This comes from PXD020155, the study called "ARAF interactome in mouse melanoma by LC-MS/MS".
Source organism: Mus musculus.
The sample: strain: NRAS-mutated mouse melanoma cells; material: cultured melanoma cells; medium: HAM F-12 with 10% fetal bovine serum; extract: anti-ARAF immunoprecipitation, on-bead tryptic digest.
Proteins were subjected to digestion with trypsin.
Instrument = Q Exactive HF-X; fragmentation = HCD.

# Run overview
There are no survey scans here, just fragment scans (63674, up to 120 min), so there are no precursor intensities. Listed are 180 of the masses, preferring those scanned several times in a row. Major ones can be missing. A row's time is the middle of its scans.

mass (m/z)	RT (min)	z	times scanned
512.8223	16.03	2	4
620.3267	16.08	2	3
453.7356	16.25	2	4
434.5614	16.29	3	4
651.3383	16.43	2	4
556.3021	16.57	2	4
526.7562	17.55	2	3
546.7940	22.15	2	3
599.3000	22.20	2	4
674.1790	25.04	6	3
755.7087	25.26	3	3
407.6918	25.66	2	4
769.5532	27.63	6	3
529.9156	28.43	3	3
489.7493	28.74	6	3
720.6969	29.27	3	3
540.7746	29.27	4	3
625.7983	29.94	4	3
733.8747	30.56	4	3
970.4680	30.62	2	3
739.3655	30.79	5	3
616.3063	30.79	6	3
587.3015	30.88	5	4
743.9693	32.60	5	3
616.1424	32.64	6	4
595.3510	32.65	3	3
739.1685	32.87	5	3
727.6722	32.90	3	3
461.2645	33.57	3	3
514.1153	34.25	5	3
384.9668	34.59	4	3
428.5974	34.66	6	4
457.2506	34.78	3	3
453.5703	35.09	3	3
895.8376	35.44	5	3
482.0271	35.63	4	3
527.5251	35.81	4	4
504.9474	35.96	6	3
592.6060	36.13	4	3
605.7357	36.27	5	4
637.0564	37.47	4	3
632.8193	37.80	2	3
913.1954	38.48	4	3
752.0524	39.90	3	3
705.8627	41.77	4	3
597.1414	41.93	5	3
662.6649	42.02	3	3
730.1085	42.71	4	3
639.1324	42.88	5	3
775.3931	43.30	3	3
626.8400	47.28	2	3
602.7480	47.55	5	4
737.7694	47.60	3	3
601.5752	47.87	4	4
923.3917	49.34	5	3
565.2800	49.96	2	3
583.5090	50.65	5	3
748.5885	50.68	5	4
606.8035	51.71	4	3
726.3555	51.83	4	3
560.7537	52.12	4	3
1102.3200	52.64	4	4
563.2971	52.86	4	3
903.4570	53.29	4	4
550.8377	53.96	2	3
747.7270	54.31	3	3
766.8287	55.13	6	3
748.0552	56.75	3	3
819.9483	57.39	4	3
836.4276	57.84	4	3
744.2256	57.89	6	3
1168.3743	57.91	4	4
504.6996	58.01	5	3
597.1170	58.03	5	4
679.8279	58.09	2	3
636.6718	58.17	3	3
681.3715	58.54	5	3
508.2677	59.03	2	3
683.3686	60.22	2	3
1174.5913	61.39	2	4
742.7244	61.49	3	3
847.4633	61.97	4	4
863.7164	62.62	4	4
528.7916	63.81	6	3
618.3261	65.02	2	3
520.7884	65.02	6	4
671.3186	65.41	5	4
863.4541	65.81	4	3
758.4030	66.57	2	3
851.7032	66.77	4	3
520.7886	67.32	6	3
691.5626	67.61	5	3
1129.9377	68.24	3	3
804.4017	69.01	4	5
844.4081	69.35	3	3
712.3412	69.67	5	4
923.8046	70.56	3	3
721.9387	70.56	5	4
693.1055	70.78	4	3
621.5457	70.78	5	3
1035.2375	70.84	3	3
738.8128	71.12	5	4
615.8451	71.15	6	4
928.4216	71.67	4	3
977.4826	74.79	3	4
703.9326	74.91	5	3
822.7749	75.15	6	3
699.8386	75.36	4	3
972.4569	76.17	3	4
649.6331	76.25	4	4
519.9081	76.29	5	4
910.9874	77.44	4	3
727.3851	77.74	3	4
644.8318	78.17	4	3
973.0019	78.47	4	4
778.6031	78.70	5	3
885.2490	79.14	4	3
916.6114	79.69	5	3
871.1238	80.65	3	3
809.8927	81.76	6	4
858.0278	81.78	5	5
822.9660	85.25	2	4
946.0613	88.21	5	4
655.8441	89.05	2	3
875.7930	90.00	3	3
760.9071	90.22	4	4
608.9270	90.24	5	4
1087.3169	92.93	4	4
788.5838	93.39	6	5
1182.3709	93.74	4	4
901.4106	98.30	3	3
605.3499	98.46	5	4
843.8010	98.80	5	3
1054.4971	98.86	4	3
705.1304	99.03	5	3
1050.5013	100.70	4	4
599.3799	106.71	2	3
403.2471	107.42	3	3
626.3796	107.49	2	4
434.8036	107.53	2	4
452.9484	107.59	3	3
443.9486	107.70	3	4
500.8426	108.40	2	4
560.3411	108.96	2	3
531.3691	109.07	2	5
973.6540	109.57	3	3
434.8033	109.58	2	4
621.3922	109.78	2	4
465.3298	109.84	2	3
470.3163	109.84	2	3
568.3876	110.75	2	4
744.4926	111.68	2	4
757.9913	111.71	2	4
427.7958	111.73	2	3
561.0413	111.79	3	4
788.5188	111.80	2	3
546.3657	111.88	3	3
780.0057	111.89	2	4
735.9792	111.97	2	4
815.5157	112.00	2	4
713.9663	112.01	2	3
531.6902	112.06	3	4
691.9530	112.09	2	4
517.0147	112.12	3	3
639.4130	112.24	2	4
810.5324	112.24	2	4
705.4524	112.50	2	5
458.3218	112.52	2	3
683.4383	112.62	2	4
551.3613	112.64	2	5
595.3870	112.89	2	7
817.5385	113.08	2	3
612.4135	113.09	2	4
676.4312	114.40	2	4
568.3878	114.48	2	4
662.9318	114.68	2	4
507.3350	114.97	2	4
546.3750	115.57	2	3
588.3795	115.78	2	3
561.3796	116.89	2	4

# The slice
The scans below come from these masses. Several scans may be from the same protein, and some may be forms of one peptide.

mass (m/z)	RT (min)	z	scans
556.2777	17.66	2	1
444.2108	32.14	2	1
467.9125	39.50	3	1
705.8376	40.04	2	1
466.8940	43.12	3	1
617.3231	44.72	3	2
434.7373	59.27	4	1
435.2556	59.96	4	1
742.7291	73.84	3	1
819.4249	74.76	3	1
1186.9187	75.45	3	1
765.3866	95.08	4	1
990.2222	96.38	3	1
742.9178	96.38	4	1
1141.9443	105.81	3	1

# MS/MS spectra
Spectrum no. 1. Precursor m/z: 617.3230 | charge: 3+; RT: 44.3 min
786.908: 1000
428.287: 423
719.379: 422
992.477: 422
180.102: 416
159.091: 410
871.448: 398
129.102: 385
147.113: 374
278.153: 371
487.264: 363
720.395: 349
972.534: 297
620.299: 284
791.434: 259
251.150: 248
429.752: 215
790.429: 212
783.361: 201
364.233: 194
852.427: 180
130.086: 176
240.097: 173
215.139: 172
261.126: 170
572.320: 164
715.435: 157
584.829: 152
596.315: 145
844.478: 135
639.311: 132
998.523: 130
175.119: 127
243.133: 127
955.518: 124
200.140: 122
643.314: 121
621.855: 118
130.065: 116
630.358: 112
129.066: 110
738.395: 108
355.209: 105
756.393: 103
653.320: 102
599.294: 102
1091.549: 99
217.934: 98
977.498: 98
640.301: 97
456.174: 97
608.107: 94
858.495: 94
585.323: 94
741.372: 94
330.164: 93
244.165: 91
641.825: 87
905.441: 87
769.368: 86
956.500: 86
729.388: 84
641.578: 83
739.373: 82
Peaks accounted for: y1 +K at 147.113 | y2 +M at 278.153 | y9 at 992.477 | b7 at 858.495 | b7 2+ at 429.752 | b8 2+ +D at 487.264 | b10 2+ +AV at 572.320 | b11 2+ +V at 621.855 | b13 2+ +QS at 729.388 | b14 2+ +D at 786.908 | b15 2+ +M at 852.427 | y1-H2O at 129.102 | y1-NH3 at 130.086 | y2-NH3 at 261.126 | b8-H2O at 955.518 | b8-NH3 at 956.500 | b13-H2O 2+ at 720.395
Proposed peptides:
1. LIGRRFDDAVVQSDMK, 0.90

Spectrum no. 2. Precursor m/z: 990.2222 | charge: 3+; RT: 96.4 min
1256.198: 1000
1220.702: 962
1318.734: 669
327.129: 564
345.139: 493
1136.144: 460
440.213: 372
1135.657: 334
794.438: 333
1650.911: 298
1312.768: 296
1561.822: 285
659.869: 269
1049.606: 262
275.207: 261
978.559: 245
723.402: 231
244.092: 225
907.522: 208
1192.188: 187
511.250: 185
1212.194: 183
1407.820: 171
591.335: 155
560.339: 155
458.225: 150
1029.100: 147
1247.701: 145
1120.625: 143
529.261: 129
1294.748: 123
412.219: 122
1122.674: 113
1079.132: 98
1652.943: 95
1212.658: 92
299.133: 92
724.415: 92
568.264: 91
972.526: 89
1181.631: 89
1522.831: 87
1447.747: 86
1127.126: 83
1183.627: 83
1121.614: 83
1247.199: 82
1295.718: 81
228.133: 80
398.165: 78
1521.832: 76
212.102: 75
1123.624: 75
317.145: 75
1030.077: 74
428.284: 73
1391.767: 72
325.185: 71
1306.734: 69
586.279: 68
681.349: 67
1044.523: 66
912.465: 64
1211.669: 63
Peaks accounted for: y2 +KK at 275.207 | y5 +GLD at 560.339 | y6 +Y at 723.402 | y7 +A at 794.438 | y8 +I at 907.522 | y9 +A at 978.559 | y10 +A at 1049.606 | y11 +A at 1120.625 | y13 +PT at 1318.734 | y13 2+ at 659.869 | y15 +NE at 1561.822 | y19 2+ at 1029.100 | y21 2+ +NV at 1135.657 | y22 2+ +L at 1192.188 | y23 2+ +G at 1220.702 | y24 2+ +A at 1256.198 | y25 2+ +I at 1312.768 | b3 +DAG at 244.092 | b4 +T at 345.139 | b5 +I at 458.225 | b6 +A at 529.261 | b7 +G at 586.279 | b10 +LNV at 912.465 | b12 2+ +LR at 591.335 | b13 +I at 1294.748 | b14 +I at 1407.820 | b16 +NE at 1650.911 | b23 2+ at 1123.624 | y21-NH3 2+ at 1127.126 | y23-NH3 2+ at 1212.194 | y24-H2O 2+ at 1247.199 | y24-NH3 2+ at 1247.701 | b4-H2O at 327.129 | b5-H2O at 440.213 | b6-H2O at 511.250 | b7-H2O at 568.264 | b8-H2O at 681.349 | a4 at 317.145 | int(LN) at 228.133 | int(PTAAA) at 412.219
Proposed peptides:
1. DAGTIAGLNVLRIINEPTAAAIAYGLDKK, 0.99

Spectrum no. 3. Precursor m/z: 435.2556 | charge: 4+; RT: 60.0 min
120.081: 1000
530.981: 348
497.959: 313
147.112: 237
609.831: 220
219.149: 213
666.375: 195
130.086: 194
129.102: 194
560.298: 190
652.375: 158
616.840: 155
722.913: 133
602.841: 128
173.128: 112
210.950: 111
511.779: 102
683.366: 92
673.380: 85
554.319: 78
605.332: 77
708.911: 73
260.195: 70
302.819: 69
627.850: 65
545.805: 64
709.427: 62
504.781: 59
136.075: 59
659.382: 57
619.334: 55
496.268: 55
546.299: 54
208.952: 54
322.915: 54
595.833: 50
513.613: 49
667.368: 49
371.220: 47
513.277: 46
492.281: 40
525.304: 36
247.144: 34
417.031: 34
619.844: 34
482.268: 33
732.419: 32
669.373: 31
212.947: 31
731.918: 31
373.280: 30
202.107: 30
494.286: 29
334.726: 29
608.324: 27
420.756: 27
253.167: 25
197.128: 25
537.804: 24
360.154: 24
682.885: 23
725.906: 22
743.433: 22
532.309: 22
Peaks accounted for: y1 +K at 147.112 | y2 +L at 260.195 | y3 +L at 373.280 | y8 2+ at 511.779 | y12 3+ at 497.959 | y13 3+ +V at 530.981 | b2 +FV at 247.144 | b8 2+ at 494.286 | b9 2+ +S at 537.804 | b10 2+ +Y at 619.334 | b11 2+ +Q at 683.366 | y1-H2O at 129.102 | y1-NH3 at 130.086 | y9-H2O 2+ at 546.299 | y10-H2O 2+ at 602.841 | a2 at 219.149 | imm(F) at 120.081 | imm(Y) at 136.075
Proposed peptides:
1. FVLRISRDSYQLLK, 0.99

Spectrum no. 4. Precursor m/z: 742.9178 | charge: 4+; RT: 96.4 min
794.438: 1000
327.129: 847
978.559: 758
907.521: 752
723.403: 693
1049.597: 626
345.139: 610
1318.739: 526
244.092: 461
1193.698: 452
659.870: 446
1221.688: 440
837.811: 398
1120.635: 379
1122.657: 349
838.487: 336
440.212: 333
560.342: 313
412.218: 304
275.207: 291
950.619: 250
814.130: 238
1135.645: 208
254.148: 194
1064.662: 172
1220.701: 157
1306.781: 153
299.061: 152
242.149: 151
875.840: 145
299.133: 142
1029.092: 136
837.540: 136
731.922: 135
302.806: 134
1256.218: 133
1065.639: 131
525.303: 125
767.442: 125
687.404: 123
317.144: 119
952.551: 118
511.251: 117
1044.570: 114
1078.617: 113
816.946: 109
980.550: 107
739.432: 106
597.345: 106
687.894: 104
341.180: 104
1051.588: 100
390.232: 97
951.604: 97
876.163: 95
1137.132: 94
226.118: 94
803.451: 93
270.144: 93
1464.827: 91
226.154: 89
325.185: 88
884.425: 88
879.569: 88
The same neutral mass as scan 2, at another charge and at about the same time. The peaks in common include that scan's y10, y11, y13, y13 2+, y19 2+, y21 2+, y23 2+ and y24 2+.
Peaks accounted for: y2 +KK at 275.207 | y3 +D at 390.232 | y5 +GL at 560.342 | y6 +Y at 723.403 | y7 +A at 794.438 | y8 +I at 907.521 | y9 +A at 978.559 | y10 +A at 1049.597 | y10 2+ at 525.303 | y11 +A at 1120.635 | y12 +T at 1221.688 | y13 +P at 1318.739 | y13 2+ at 659.870 | y19 2+ at 1029.092 | y20 2+ +V at 1078.617 | y21 2+ +N at 1135.645 | y23 2+ +GL at 1220.701 | y23 3+ at 814.130 | y24 2+ +A at 1256.218 | y24 3+ at 837.811 | b3 +DAG at 244.092 | b4 +T at 345.139 | b4-H2O at 327.129 | b5-H2O at 440.212 | b6-H2O at 511.251 | b16-H2O 2+ at 816.946 | a4 at 317.144 | int(IAG) at 242.149 | int(PTA) at 270.144 | int(PTAA) at 341.180 | int(PTAAA) at 412.218
Proposed peptides:
1. DAGTIAGLNVLRIINEPTAAAIAYGLDKK, 0.99

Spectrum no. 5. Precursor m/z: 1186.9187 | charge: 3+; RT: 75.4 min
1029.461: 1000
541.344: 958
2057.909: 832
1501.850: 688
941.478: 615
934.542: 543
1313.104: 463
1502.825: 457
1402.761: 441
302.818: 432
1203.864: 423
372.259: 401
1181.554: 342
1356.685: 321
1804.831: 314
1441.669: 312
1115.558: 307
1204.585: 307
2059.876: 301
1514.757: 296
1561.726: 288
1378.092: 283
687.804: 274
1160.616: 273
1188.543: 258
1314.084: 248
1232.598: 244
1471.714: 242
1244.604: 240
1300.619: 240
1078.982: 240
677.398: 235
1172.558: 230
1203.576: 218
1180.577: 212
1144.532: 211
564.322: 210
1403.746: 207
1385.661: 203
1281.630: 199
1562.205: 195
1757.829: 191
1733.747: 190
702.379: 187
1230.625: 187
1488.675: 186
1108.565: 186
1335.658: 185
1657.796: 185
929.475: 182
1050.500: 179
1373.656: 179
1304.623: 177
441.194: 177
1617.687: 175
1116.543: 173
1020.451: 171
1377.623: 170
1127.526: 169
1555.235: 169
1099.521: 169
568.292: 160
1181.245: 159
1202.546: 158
Peaks accounted for: y3 +PKK at 372.259 | y10 at 1115.558 | y11 +E at 1244.604 | y12 +E at 1373.656 | y13 +D at 1488.675 | y18 at 2057.909 | y18 2+ at 1029.461 | y19 2+ +V at 1078.982 | y23 2+ at 1313.104 | y24 2+ +E at 1377.623 | y25 2+ +K at 1441.669 | b5 at 564.322 | b6 +L at 677.398 | b8 +KE at 934.542 | b10 +PE at 1160.616 | b12 +IE at 1402.761 | b13 +V at 1501.850 | y18-H2O 2+ at 1020.451 | prec-NH3 3+ at 1181.245 | int(PLDD) at 441.194 | int(PEIEV) at 568.292
Proposed peptides:
1. VFFGLLKEPEIEVPLDDEDEEGENEEGKPKK, 0.90

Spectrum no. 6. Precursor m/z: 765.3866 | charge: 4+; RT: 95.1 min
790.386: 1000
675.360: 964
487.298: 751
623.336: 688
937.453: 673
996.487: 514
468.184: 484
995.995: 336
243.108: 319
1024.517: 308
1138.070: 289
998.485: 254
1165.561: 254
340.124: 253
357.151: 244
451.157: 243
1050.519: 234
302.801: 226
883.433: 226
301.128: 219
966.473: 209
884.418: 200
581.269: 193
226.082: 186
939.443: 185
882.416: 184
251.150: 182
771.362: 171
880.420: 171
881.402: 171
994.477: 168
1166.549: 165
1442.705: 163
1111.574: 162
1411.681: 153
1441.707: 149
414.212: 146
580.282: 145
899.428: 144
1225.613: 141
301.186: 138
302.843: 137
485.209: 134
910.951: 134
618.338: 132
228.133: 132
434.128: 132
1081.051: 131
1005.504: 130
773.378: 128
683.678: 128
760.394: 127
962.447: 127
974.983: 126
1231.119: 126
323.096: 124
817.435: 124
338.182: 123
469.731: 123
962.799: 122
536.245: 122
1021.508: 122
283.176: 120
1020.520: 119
Peaks accounted for: y4 at 487.298 | y5 +M at 618.338 | y6 +G at 675.360 | y6 2+ at 338.182 | y7 +D at 790.386 | y8 +F at 937.453 | y10 +DI at 1165.561 | y12 +YI at 1441.707 | y15 2+ +EHL at 910.951 | y16 2+ +Q at 974.983 | y17 2+ +V at 1024.517 | y18 2+ +I at 1081.051 | y19 2+ +N at 1138.070 | y20 2+ +W at 1231.119 | b2 +QN at 243.108 | b3 +N at 357.151 | b4 +Q at 485.209 | y16-NH3 2+ at 966.473 | b2-NH3 at 226.082 | b3-NH3 at 340.124 | b4-NH3 at 468.184 | b5-H2O at 580.282 | b5-NH3 at 581.269 | b8-NH3 at 994.477 | b16-H2O 2+ at 995.995 | b16-NH3 2+ at 996.487 | int(NI) at 228.133 | int(HL) at 251.150 | int(WN) at 301.128 | int(IWN) at 414.212 | y12 isotope at 1442.705
Proposed peptides:
1. QNNQIWNIVQEHLYIDIFDGMPRSK, 0.99

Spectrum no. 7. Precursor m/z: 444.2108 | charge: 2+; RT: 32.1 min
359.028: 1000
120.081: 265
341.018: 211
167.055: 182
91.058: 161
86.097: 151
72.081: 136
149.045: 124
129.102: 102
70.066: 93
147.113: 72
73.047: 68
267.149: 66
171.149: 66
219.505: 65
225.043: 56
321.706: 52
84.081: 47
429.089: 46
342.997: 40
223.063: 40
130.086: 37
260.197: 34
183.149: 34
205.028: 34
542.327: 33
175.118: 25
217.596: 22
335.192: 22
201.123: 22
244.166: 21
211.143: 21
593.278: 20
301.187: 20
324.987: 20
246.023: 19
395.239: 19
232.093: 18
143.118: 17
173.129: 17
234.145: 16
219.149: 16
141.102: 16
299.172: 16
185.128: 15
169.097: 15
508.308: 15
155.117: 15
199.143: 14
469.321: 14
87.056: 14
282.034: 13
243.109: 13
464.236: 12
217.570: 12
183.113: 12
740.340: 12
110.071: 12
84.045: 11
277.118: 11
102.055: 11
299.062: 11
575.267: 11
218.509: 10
Peaks accounted for: y1 +K at 147.113 | y2 +S at 234.145 | y3 +T at 335.192 | y4 +E at 464.236 | y5 +E at 593.278 | y6 +F at 740.340 | y1-H2O at 129.102 | y1-NH3 at 130.086 | y5-H2O at 575.267 | a2 at 267.149 | imm(E-H2O) at 84.045 | imm(K-NH3) at 84.081 | imm(E) at 102.055 | imm(F) at 120.081
Proposed peptides:
1. FFEETSK, 0.90

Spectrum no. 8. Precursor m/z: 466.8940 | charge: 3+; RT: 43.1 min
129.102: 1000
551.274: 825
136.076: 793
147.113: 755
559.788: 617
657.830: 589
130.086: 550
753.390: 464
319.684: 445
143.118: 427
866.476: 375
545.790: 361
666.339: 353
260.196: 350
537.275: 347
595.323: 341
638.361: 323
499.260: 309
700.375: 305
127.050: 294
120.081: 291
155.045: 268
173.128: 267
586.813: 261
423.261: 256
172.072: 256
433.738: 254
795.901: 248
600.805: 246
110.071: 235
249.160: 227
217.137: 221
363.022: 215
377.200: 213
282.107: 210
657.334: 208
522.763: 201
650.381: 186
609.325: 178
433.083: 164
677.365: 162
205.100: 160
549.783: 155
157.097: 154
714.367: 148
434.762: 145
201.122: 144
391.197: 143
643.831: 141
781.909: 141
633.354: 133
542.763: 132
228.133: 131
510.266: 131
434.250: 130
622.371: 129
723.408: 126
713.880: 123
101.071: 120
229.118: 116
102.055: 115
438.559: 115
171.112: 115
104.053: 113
Peaks accounted for: y1 +K at 147.113 | y5 at 638.361 | y5 2+ at 319.684 | y6 +D at 753.390 | y6 2+ at 377.200 | y7 +L at 866.476 | y7 2+ at 433.738 | y8 2+ +M at 499.260 | y9 2+ +T at 549.783 | b2 +GN at 172.072 | y1-H2O at 129.102 | y1-NH3 at 130.086 | b2-NH3 at 155.045 | imm(E) at 102.055 | imm(M) at 104.053 | imm(F) at 120.081
Proposed peptides:
1. GNETMLDFRTSK, 0.99

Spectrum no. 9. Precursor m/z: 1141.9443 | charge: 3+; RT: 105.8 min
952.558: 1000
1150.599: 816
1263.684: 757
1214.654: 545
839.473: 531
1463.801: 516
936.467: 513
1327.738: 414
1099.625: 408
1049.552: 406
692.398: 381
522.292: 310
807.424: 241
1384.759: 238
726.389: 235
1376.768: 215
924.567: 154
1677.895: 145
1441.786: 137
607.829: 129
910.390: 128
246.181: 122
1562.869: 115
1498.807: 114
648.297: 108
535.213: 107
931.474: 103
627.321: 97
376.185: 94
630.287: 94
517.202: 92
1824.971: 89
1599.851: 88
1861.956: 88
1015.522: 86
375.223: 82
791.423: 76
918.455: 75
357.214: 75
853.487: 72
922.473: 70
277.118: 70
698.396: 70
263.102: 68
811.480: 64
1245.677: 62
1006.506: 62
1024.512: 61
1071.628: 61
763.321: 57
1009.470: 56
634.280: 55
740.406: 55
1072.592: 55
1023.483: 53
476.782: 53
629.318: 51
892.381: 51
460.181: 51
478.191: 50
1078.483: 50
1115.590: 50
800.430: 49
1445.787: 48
Peaks accounted for: y2 +VK at 246.181 | y3 +E at 375.223 | y4 +F at 522.292 | y6 +GI at 692.398 | y7 +D at 807.424 | y8 +E at 936.467 | y9 +I at 1049.552 | y10 +T at 1150.599 | y11 +L at 1263.684 | y12 +I at 1376.768 | y13 +S at 1463.801 | y14 +V at 1562.869 | y15 +D at 1677.895 | y16 +F at 1824.971 | b6 at 627.321 | b7 +V at 726.389 | b8 +L at 839.473 | b9 +I at 952.558 | b9 2+ at 476.782 | b10 +F at 1099.625 | b11 +D at 1214.654 | b11 2+ at 607.829 | b12 +L at 1327.738 | b13 +G at 1384.759 | b14 +G at 1441.786 | b15 +G at 1498.807 | b16 +T at 1599.851 | b16 2+ at 800.430 | b18 +FD at 1861.956 | b18 2+ at 931.474 | y3-H2O at 357.214 | y8-H2O at 918.455 | y11-H2O at 1245.677 | y13-H2O at 1445.787 | b16-H2O 2+ at 791.423 | b18-H2O 2+ at 922.473 | b20-H2O 2+ at 1015.522 | a7 at 698.396 | a8 at 811.480 | a9 at 924.567 | a10 at 1071.628 | int(FD) at 263.102 | int(FE) at 277.118 | int(IFD) at 376.185
Proposed peptides:
1. VGAERNVLIFDLGGGTFDVSILTIEDGIFEVK, 0.99

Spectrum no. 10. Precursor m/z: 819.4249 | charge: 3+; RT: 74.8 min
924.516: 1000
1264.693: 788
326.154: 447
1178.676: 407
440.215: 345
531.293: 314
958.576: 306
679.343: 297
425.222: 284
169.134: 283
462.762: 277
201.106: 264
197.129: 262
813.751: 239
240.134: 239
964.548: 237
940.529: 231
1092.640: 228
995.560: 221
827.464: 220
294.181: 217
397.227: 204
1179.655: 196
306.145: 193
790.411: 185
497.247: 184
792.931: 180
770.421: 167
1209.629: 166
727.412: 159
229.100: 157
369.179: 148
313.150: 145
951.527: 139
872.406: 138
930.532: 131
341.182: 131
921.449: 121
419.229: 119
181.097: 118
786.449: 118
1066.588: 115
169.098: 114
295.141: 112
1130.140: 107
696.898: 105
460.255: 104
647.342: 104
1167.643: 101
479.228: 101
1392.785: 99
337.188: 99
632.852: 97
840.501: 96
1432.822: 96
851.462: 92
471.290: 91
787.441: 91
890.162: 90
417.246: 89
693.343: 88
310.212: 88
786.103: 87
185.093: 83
Peaks accounted for: y13 2+ at 792.931 | b8 at 872.406 | b12 2+ at 693.343 | y4-NH3 at 497.247 | b14-H2O 2+ at 790.411 | prec-NH3 3+ at 813.751
Proposed peptides:
1. RAGELTEDEVERVITIMQNPR, 0.60

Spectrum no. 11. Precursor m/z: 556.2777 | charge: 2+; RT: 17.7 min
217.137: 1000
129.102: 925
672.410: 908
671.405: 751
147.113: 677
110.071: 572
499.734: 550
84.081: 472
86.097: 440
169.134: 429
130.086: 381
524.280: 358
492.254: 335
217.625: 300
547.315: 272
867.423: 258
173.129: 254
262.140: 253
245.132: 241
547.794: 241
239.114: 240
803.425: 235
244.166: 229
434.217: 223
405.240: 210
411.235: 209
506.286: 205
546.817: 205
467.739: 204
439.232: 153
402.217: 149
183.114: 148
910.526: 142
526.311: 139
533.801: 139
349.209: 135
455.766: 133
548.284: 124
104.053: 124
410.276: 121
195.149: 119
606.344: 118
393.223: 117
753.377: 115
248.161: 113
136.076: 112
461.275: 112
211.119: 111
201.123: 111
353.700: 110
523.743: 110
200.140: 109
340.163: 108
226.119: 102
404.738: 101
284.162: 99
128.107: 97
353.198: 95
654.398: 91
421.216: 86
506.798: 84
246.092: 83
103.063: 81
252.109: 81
Peaks accounted for: y1 +K at 147.113 | y2 +T at 248.161 | y3 +T at 349.209 | y5 +KE at 606.344 | y6 +M[Oxidation] at 753.377 | y7 +N at 867.423 | y7 2+ at 434.217 | y8 2+ +M at 499.734 | b2 +IM at 245.132 | y1-H2O at 129.102 | y1-NH3 at 130.086 | y7-CH4SO at 803.425 | y7-CH4SO 2+ at 402.217 | y8-CH4SO 2+ at 467.739 | a2 at 217.137 | prec-CH4SO 2+ at 524.280 | imm(K-NH3) at 84.081 | imm(L/I) at 86.097 | imm(M) at 104.053
Proposed peptides:
1. IMNM[Oxidation]KETTK, 0.99

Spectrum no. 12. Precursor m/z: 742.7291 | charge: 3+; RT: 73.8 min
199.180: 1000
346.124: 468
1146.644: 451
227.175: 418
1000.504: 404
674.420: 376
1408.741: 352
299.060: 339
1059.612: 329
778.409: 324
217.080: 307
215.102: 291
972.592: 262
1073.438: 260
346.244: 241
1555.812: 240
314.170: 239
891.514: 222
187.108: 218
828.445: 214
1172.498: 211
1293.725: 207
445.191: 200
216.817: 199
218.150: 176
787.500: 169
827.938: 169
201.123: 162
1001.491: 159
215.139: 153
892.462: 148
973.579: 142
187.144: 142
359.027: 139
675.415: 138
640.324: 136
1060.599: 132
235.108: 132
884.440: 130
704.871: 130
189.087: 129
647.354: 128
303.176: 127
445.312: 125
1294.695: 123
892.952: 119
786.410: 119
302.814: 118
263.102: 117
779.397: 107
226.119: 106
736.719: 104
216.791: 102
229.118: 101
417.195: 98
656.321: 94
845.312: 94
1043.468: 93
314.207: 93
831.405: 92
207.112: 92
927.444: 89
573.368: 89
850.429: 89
Peaks accounted for: y2 +AK at 218.150 | y3 +K at 346.244 | y4 +V at 445.312 | y5 +Q at 573.368 | y6 +T at 674.420 | y7 +I at 787.500 | y9 +GQ at 972.592 | y10 +S at 1059.612 | y11 +S at 1146.644 | y12 +F at 1293.725 | y12 2+ at 647.354 | y13 +D at 1408.741 | y13 2+ at 704.871 | y14 +F at 1555.812 | y14 2+ at 778.409 | y15 2+ +V at 827.938 | y16 2+ +E at 892.462 | y18 2+ +SE at 1000.504 | b2 +LL at 227.175 | b3 +S at 314.207 | y2-NH3 at 201.123 | a2 at 199.180 | prec-H2O 3+ at 736.719 | int(IT-CO) at 187.144 | int(SE-CO) at 189.087 | int(FS-CO) at 207.112 | int(IT) at 215.139 | int(SE) at 217.080 | int(EV) at 229.118 | int(FS) at 235.108 | int(FD) at 263.102 | int(SEE) at 346.124 | int(SEEV) at 445.191 | y15 2+ isotope at 828.445
Proposed peptides:
1. LLSEEVFDFSSGQITQVKAK, 0.99

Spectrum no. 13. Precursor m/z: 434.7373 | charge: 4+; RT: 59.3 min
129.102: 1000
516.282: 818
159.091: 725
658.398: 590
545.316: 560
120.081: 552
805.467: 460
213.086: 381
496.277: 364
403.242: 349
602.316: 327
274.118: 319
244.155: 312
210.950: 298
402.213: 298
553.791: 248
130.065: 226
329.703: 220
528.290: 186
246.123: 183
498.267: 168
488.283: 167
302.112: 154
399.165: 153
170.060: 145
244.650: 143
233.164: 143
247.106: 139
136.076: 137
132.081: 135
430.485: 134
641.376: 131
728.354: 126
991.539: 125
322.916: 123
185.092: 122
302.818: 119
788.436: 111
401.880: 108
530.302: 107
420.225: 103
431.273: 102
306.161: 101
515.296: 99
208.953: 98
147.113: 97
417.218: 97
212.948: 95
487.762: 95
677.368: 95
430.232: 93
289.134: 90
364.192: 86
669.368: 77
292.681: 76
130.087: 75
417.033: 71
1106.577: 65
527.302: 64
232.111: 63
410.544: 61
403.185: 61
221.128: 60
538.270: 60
Peaks accounted for: y1 +K at 147.113 | y3 +RQ at 431.273 | y4 +N at 545.316 | y5 +L at 658.398 | y5 2+ at 329.703 | y6 +F at 805.467 | y7 +W at 991.539 | y7 2+ at 496.277 | y8 +D at 1106.577 | y8 2+ at 553.791 | y9 2+ +P at 602.316 | y9 3+ at 401.880 | b3 +QYK at 420.225 | y1-H2O at 129.102 | y1-NH3 at 130.087 | y4-H2O at 527.302 | y4-NH3 at 528.290 | y5-NH3 at 641.376 | y6-NH3 at 788.436 | y7-NH3 2+ at 487.762 | b2-H2O at 274.118 | b3-H2O at 402.213 | b4-H2O at 515.296 | b4-NH3 at 516.282 | b6-NH3 at 728.354 | b6-H2O 2+ at 364.192 | prec-H2O 4+ at 430.232 | prec-NH3 4+ at 430.485 | int(PD-CO) at 185.092 | int(PD) at 213.086 | int(DW) at 302.112 | int(PDW) at 399.165 | imm(F) at 120.081 | imm(Y) at 136.076 | imm(W) at 159.091
Proposed peptides:
1. QYKIPDWFLNRQK, 0.99

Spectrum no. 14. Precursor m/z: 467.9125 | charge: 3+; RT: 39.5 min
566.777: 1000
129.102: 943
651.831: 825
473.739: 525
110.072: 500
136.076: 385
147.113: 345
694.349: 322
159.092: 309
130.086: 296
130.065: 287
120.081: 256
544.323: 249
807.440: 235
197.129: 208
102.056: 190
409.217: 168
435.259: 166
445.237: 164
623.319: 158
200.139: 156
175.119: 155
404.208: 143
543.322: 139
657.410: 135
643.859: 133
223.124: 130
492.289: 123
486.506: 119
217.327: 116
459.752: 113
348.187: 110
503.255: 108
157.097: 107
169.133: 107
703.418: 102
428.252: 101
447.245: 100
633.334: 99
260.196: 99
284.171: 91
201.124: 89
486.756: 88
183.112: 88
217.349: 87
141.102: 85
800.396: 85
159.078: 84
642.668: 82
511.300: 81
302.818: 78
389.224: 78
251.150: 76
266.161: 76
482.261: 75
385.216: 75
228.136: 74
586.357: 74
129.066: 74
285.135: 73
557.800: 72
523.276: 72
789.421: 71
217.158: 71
Peaks accounted for: y1 +R at 175.119 | y5 at 503.255 | y8 2+ +ASR at 409.217 | y9 2+ +E at 473.739 | y10 2+ +W at 566.777 | y11 2+ +L at 623.319 | y12 2+ +G at 651.831 | b2 +VG at 157.097 | y8-NH3 at 800.396 | a2 at 129.102 | imm(E) at 102.056 | imm(W) at 159.092
Proposed peptides:
1. VGLWEASRPGSSR, 0.99

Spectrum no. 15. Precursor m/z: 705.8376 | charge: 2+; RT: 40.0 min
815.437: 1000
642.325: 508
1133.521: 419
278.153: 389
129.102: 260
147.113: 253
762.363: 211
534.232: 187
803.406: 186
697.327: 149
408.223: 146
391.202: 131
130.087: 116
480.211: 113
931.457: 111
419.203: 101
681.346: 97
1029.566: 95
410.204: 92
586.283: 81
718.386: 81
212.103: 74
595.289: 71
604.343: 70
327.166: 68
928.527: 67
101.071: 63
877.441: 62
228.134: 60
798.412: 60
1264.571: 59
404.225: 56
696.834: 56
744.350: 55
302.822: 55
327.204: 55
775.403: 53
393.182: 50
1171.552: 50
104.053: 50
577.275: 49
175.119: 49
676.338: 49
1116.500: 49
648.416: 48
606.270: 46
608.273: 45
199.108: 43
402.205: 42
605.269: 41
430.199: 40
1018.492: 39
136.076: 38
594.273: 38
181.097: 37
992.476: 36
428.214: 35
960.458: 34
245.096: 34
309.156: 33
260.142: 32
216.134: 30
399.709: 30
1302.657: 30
Relative to scan 1, this peptide measures about 439.29 Da lighter. Shared peaks include scan 1's y1, y2 and y9. Shifted by that mass, divided by the ion's charge: scan 1's b7 to 419.203 (b3 here), b11 2+ to 402.205 (b7 2+ here).
Peaks accounted for: y1 +K at 147.113 | y2 +M at 278.153 | y3 +D at 393.182 | y4 +S at 480.211 | y5 +Q at 608.273 | y8 +AVV at 877.441 | y9 +D at 992.476 | b3 +RFD at 419.203 | b4 +D at 534.232 | b5 +A at 605.269 | b7 +VV at 803.406 | b7 2+ at 402.205 | b8 +Q at 931.457 | b9 +S at 1018.492 | b10 +D at 1133.521 | b11 +M at 1264.571 | y1-H2O at 129.102 | y1-NH3 at 130.087 | y2-H2O at 260.142 | b10-NH3 at 1116.500 | a3 at 391.202 | a5 at 577.275 | prec-H2O 2+ at 696.834 | prec-NH3 2+ at 697.327 | int(VVQ) at 327.204 | imm(Q) at 101.071 | imm(M) at 104.053
Proposed peptides:
1. RFDDAVVQSDMK, 0.99

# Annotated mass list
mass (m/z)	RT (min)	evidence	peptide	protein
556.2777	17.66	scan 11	IMNM[Oxidation]KETTK	Taf5
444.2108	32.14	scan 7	FFEETSK	Shroom2
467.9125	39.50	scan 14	VGLWEASRPGSSR	Shroom2
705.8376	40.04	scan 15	RFDDAVVQSDMK	Hspa8
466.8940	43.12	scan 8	GNETMLDFRTSK	Taf5
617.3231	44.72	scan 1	LIGRRFDDAVVQSDMK	Hspa8
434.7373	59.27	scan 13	QYKIPDWFLNRQK	Rps18
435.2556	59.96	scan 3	FVLRISRDSYQLLK	a variant or close relative of Taf5
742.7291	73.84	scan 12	LLSEEVFDFSSGQITQVKAK	Xpo1
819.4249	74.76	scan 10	RAGELTEDEVERVITIMQNPR (uncertain)	Rps18, if the peptide is right
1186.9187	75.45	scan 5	VFFGLLKEPEIEVPLDDEDEEGENEEGKPKK	Taf5
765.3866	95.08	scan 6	QNNQIWNIVQEHLYIDIFDGMPRSK	Taf5
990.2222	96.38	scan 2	DAGTIAGLNVLRIINEPTAAAIAYGLDKK	Hspa8
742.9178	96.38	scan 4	DAGTIAGLNVLRIINEPTAAAIAYGLDKK	Hspa8
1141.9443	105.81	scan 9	VGAERNVLIFDLGGGTFDVSILTIEDGIFEVK	Hspa8

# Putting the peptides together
- Scans 1, 2, 4, 9 and 15: 4 peptides of Heat shock cognate 71 kDa protein (Hspa8, P63017). These scans cover residues 73-88 and 160-220 of its 646 residues.
- Scans 3, 5, 6, 8 and 11: 5 peptides of Transcription initiation factor TFIID subunit 5 (Taf5, Q8C092) or of its close relatives.
- Scans 7 and 14: 2 peptides of Protein Shroom2 (Shroom2, A2ALU4). These scans cover residues 244-256 and 834-840 of its 1481 residues.